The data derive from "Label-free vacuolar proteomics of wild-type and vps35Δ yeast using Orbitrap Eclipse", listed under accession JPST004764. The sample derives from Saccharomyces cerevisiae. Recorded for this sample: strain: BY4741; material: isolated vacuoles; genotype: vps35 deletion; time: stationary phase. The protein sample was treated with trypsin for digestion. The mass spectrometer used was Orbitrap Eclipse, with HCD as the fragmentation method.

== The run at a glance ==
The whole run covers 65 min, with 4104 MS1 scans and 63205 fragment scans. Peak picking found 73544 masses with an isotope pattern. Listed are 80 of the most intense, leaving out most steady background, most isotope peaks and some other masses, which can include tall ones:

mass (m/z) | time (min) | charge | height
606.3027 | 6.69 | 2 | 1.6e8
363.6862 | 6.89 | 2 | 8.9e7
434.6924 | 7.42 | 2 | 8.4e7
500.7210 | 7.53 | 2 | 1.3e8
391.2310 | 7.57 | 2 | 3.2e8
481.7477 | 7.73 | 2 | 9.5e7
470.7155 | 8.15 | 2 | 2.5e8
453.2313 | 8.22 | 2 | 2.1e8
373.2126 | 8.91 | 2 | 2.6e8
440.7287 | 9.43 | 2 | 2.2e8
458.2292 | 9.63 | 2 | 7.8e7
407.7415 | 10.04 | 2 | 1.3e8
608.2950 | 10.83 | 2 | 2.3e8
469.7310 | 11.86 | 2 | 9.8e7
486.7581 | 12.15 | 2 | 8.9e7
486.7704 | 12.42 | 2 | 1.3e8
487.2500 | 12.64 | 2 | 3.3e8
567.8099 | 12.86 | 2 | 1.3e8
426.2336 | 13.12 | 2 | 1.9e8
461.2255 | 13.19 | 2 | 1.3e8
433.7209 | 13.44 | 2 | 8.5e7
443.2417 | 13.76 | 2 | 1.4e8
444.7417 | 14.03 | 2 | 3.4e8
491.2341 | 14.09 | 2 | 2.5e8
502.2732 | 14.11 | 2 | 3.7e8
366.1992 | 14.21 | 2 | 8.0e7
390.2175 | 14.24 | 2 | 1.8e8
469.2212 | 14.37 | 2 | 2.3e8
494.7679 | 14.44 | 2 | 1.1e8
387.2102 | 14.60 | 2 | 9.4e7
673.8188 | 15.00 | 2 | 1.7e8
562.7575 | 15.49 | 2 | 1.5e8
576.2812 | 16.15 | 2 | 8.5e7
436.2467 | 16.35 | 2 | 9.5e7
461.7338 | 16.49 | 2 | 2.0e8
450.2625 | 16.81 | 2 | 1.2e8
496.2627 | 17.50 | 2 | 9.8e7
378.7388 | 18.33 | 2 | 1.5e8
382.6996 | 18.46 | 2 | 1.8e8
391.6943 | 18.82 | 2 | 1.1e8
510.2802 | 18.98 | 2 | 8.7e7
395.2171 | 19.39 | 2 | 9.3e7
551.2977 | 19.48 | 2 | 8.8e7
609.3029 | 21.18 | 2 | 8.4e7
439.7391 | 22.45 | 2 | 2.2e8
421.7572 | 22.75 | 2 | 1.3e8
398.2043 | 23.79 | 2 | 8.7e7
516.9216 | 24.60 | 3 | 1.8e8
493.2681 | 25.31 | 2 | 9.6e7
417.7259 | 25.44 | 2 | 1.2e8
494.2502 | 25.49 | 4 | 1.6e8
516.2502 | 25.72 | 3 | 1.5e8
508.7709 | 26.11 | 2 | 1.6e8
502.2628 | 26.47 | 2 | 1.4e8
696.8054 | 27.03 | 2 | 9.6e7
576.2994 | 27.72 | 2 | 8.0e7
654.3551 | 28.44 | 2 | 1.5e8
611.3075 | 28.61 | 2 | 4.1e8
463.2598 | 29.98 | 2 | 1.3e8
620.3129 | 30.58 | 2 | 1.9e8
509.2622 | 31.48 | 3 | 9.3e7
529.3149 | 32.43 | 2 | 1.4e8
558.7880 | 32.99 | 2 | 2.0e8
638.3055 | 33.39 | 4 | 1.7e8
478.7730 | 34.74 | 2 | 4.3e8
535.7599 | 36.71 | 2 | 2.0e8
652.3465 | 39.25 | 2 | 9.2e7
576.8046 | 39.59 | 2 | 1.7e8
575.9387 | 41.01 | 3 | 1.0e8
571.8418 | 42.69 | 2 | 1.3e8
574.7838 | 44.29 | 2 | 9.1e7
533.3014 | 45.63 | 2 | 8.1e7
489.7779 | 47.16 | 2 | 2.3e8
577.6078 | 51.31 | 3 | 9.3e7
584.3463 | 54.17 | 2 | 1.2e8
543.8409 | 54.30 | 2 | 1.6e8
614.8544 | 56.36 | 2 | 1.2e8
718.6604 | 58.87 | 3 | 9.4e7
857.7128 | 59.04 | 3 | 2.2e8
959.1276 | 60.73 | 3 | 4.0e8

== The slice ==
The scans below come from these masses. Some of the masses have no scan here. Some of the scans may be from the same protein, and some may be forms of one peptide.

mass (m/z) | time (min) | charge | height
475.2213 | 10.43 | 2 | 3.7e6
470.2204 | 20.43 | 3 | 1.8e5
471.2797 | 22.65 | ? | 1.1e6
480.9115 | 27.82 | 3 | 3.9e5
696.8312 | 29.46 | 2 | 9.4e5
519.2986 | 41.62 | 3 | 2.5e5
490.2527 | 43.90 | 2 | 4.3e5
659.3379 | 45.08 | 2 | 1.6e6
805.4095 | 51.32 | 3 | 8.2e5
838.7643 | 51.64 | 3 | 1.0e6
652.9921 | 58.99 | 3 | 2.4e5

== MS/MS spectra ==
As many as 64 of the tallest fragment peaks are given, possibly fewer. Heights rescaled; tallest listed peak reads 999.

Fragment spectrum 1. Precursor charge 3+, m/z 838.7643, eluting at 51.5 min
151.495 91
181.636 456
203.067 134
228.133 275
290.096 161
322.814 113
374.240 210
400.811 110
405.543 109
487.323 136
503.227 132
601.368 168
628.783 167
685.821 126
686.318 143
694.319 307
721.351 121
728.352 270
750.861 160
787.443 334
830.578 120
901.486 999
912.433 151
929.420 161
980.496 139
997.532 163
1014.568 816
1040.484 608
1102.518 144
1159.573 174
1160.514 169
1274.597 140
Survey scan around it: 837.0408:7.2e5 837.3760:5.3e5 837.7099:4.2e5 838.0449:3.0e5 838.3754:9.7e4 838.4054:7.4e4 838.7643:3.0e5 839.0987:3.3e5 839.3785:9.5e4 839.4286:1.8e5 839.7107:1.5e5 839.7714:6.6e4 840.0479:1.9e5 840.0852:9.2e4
Peak annotations: 901.486 y(7), 1014.568 y(8), 787.443 y(6), 694.319 b(13)++, 228.133 b(2), 374.240 y(3), 601.368 y(5), 628.783 b(12)-NH3++, 750.861 b(14)++, 487.323 y(4)
Shortlist:
  INTTKPASTDEDNLLNWNLNLK (0.90)
From: Vacuolar membrane protein PEP3 (PEP3, P27801)

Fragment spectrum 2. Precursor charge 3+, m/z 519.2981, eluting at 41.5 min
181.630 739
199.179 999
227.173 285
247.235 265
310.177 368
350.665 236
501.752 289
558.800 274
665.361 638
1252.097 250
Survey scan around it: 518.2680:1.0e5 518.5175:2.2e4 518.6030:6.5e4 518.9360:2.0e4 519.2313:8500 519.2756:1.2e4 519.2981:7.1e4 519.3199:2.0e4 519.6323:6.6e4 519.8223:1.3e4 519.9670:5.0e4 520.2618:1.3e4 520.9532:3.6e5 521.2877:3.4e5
Peak annotations: 199.179 a(2), 665.361 y(11)++, 310.177 y(2), 501.752 y(8)++, 227.173 b(2)
Shortlist:
  ILLTINNHDLVYK (0.90)
From: Vacuolar membrane protein PEP3 (PEP3, P27801)

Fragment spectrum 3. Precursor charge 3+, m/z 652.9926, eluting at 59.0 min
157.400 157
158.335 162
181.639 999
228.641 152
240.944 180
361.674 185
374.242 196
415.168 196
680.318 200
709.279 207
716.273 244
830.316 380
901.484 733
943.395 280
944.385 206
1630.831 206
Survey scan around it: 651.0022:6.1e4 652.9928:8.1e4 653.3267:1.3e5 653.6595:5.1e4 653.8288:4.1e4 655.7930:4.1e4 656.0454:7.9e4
Peak annotations: 901.484 y(7), 830.316 b(8), 943.395 b(9), 716.273 b(7), 374.242 y(3)
Shortlist:
  PASTDEDNLLNWNLNLK (0.90)
From: Vacuolar membrane protein PEP3 (PEP3, P27801)

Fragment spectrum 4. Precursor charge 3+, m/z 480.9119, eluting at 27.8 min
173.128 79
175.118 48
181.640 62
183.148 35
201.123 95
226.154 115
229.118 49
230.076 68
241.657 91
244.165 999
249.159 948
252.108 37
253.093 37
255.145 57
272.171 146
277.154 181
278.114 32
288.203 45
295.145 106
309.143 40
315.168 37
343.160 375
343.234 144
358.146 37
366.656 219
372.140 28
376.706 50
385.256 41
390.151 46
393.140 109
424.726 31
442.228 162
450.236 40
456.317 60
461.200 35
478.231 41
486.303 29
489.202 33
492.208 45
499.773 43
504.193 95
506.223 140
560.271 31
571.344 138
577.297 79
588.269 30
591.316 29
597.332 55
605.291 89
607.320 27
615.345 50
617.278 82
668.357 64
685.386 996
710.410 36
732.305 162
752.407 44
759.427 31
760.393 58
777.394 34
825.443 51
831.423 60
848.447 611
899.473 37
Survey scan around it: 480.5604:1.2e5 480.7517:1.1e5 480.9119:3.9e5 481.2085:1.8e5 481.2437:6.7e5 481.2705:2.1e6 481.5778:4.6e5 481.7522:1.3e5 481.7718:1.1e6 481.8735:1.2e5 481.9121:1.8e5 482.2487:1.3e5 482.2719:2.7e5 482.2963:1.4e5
Peak annotations: 272.171 y(2), 255.145 y(2)-NH3, 597.332 y(5)-H2O, 376.706 y(6)++, 615.345 y(5), 175.118 y(1), 752.407 y(6), 499.773 y(8)++, 385.256 y(3), 450.236 y(7)++, 899.473 y(7), 486.303 y(4)
Shortlist:
  NNDVVFHETIPR (0.90)
From: Vacuolar membrane protein PEP3 (PEP3, P27801)

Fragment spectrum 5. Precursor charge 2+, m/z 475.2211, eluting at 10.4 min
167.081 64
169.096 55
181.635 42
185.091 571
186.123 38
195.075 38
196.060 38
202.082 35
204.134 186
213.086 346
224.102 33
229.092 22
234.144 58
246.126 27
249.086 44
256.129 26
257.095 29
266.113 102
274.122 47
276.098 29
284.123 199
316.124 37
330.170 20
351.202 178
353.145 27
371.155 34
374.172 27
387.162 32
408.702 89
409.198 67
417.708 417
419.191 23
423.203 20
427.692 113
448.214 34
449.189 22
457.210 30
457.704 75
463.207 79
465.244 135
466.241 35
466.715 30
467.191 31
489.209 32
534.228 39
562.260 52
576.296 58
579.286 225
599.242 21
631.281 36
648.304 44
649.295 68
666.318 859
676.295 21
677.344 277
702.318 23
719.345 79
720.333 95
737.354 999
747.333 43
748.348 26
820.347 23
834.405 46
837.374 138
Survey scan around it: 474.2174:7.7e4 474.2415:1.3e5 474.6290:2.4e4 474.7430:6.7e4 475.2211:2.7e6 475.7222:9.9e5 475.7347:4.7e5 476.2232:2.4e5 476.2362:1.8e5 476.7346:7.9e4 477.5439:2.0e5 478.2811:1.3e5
Peak annotations: 737.354 y(7), 666.318 y(6), 185.091 a(2), 417.708 y(8)++, 213.086 b(2), 579.286 y(5), 284.123 b(3), 204.134 y(2), 351.202 y(3), 465.244 y(4), 266.113 b(3)-H2O, 720.333 y(7)-NH3, 408.702 y(8)-H2O++, 719.345 y(7)-H2O, 649.295 y(6)-NH3, 409.198 y(8)-NH3++, 169.096 PA internal, 562.260 y(5)-NH3, 834.405 y(8), 648.304 y(6)-H2O, 195.075 b(2)-H2O, 186.123 y(2)-H2O, 316.124 SNN internal, 631.281 PASNNF internal, 202.082 SN internal, 448.214 y(4)-NH3, 371.155 b(4), 387.162 ASNN internal, 467.191 b(5)-H2O, 353.145 b(4)-H2O, 256.129 a(3), 229.092 NN internal, 599.242 b(6)
Shortlist:
  DPASNNFGK (0.99)
From: Vacuolar membrane protein PEP3 (PEP3, P27801)

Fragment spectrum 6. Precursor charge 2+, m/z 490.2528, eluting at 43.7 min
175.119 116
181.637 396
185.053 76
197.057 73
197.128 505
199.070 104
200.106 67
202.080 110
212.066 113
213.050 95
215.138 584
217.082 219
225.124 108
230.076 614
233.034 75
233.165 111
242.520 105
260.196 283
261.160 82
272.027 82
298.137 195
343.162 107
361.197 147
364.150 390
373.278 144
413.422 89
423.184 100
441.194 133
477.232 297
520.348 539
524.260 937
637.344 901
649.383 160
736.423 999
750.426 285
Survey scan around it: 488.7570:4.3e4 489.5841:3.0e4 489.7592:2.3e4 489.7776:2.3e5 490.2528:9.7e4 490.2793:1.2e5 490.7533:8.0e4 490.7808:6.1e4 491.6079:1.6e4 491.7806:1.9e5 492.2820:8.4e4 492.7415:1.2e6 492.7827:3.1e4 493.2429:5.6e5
Peak annotations: 524.260 y(3), 637.344 y(4), 230.076 b(2), 750.426 y(5), 361.197 y(2), 175.119 y(1), 212.066 b(2)-H2O, 202.080 a(2), 343.162 b(3), 213.050 b(2)-NH3
Shortlist:
  DNILYWR (0.99)
From: Vacuolar membrane protein PEP3 (PEP3, P27801)

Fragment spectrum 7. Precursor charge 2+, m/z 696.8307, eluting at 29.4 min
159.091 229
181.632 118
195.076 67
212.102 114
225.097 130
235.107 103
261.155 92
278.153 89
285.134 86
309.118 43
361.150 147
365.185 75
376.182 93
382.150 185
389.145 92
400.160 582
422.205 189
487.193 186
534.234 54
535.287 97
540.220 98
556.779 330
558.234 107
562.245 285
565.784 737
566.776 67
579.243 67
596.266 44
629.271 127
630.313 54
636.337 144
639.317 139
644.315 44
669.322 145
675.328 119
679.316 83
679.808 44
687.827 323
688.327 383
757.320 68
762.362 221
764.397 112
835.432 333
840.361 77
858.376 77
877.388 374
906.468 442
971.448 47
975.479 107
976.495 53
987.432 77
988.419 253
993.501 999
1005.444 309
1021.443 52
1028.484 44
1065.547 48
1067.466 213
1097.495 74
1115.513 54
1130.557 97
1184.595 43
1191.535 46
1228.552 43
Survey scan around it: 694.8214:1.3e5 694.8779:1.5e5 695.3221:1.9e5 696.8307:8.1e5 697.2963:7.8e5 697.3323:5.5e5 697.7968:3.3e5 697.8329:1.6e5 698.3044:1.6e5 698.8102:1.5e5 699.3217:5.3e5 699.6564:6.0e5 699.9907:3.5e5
Peak annotations: 993.501 y(10), 565.784 y(11)++, 400.160 b(3), 906.468 y(9), 688.327 p-H2O++ isotope, 835.432 y(8), 556.779 y(11)-H2O++, 687.827 p-H2O++, 422.205 y(4), 487.193 b(4), 382.150 b(3)-H2O, 636.337 y(6), 639.317 y(12)++, 225.097 HS internal, 629.271 b(6), 764.397 y(7), 558.234 b(5), 235.107 a(2), 540.220 b(5)-H2O, 1130.557 y(11), 535.287 y(5), 278.153 y(2), 285.134 FH internal, 840.361 b(8)-H2O, 858.376 b(8), 365.185 y(3), 1097.495 b(11)-H2O, 757.320 b(7), 1115.513 b(11), 630.313 y(12)-H2O++, 971.448 b(9), 1028.484 b(10)
Shortlist:
  DFHSAAQTLGSMK (0.99)
From: Vacuolar membrane protein PEP3 (PEP3, P27801)

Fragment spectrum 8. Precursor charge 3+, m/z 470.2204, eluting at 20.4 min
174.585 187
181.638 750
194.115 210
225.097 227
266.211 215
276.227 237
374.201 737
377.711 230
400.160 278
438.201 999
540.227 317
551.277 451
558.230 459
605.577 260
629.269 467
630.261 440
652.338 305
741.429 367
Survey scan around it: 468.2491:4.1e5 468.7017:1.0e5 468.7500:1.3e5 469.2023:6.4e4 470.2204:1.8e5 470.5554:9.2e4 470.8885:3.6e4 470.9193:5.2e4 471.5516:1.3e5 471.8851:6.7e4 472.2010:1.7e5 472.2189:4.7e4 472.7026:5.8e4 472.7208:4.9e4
Against scan 7, the neutral mass is about 15.99 Da heavier. Shared peaks include that scan's b(3), b(5) and b(6). Shifted by that mass: scan 7's y(4) to 438.201, y(5) to 551.277, y(6) to 652.338.
Peak annotations: 438.201 y(4), 374.201 y(4)-CH4SO, 629.269 b(6), 558.230 b(5), 551.277 y(5), 540.227 b(5)-H2O, 652.338 y(6), 400.160 b(3), 225.097 HS internal
Shortlist:
  DFHSAAQTLGSM[Oxidation]K (0.99)
From: Vacuolar membrane protein PEP3 (PEP3, P27801)

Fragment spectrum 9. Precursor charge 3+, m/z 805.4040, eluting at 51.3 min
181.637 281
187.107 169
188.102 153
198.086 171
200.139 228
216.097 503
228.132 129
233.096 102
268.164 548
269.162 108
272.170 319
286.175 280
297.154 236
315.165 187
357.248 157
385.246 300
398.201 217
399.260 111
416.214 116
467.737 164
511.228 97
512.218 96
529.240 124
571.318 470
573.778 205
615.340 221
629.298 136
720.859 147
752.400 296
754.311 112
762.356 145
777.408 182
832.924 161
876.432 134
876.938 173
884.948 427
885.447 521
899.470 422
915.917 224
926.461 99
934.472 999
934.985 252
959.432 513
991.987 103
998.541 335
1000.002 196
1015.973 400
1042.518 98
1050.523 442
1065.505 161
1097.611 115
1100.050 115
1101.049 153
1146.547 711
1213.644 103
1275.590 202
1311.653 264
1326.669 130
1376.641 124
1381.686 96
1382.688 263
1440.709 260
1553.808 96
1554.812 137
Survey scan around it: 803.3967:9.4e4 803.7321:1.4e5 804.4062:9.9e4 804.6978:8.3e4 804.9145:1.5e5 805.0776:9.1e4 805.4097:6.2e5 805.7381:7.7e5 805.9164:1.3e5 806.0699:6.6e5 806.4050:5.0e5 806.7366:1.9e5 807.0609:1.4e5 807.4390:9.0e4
Compared with scan 4, the neutral mass is about 973.48 Da heavier. The peaks in common include scan 4's y(2), y(5), y(6) and y(7).
Peak annotations: 934.472 y(16)++, 885.447 y(15)++ isotope, 216.097 b(2), 1050.523 y(18)++, 884.948 y(15)++, 899.470 y(7), 998.541 y(8), 272.170 y(2), 752.400 y(6), 1440.709 y(12), 297.154 b(3)-H2O, 200.139 LN-CO internal, 615.340 y(5), 398.201 b(4)-H2O, 1000.002 y(17)++, 315.165 b(3), 777.408 y(13)++, 876.938 y(15)-NH3++ isotope, 198.086 b(2)-H2O, 187.107 VS internal, 832.924 y(14)-NH3++, 188.102 a(2), 720.859 y(12)++, 1554.812 y(13) isotope, 629.298 b(6)-NH3, 876.432 y(15)-NH3++, 1326.669 y(11), 228.132 LN internal, 529.240 b(5)-H2O, 416.214 b(4), 1100.050 y(19)++, 1097.611 y(9), 233.096 TM internal, 1553.808 y(13)
Shortlist:
  NTVTMVSQLNNDVVFHETIPR (0.99)
From: Vacuolar membrane protein PEP3 (PEP3, P27801)

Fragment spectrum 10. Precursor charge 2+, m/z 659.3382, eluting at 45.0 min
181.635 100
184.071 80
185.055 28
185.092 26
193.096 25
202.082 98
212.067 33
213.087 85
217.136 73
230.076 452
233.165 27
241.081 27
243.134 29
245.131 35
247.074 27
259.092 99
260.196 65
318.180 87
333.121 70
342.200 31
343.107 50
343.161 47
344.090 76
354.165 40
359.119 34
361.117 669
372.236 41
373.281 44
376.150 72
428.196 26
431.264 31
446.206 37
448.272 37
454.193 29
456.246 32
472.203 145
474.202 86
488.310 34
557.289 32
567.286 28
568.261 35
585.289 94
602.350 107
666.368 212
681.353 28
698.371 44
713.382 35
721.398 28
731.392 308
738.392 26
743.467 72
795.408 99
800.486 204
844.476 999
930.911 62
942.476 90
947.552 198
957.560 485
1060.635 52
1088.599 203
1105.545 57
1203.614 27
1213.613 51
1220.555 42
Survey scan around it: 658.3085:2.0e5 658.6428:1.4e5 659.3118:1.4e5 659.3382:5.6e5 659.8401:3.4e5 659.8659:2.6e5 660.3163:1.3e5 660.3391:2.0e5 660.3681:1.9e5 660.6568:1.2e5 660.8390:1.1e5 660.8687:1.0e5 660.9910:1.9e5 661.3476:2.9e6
Peak annotations: 844.476 y(7), 361.117 b(3), 957.560 y(8), 230.076 b(2), 731.392 y(6), 1088.599 y(9), 472.203 LEND internal, 602.350 y(5), 202.082 a(2), 474.202 b(4), 344.090 b(3)-NH3, 217.136 MI-CO internal, 333.121 a(3), 260.196 y(2), 343.107 b(3)-H2O, 343.161 NDI internal, 373.281 y(3), 446.206 a(4), 245.131 MI internal, 713.382 y(6)-H2O, 359.119 END internal, 488.310 y(4), 212.067 b(2)-H2O, 456.246 NDII internal, 342.200 DII internal, 243.134 LE internal, 247.074 DM internal
Shortlist:
  NDMILENDIIK (0.99)
From: Vacuolar membrane protein PEP3 (PEP3, P27801)
Likely also present: EEIFGPVVTVTK, charge 2, m/z 659.86; its peaks: 259.092 b(2), 743.467 y(7), 800.486 y(8), 947.552 y(9), 1060.635 y(10)

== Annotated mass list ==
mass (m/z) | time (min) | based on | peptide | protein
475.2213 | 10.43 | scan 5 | DPASNNFGK | PEP3
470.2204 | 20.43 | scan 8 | DFHSAAQTLGSM[Oxidation]K | PEP3
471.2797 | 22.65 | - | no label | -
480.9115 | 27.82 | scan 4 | NNDVVFHETIPR | PEP3
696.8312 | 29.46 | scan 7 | DFHSAAQTLGSMK | PEP3
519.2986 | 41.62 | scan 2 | ILLTINNHDLVYK | PEP3
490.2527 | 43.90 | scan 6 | DNILYWR | PEP3
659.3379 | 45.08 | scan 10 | NDMILENDIIK | PEP3
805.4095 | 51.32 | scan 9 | NTVTMVSQLNNDVVFHETIPR | PEP3
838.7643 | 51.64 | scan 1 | INTTKPASTDEDNLLNWNLNLK | PEP3
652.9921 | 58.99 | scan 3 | PASTDEDNLLNWNLNLK | PEP3

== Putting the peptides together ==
- Scans 1, 2, 3, 4, 5, 6, 7, 8, 9 and 10: 9 peptides of Vacuolar membrane protein PEP3 (PEP3, P27801). These scans cover residues 165-171, 228-236, 276-296, 383-395, 455-476, 540-552 and 642-652 of its 918 residues.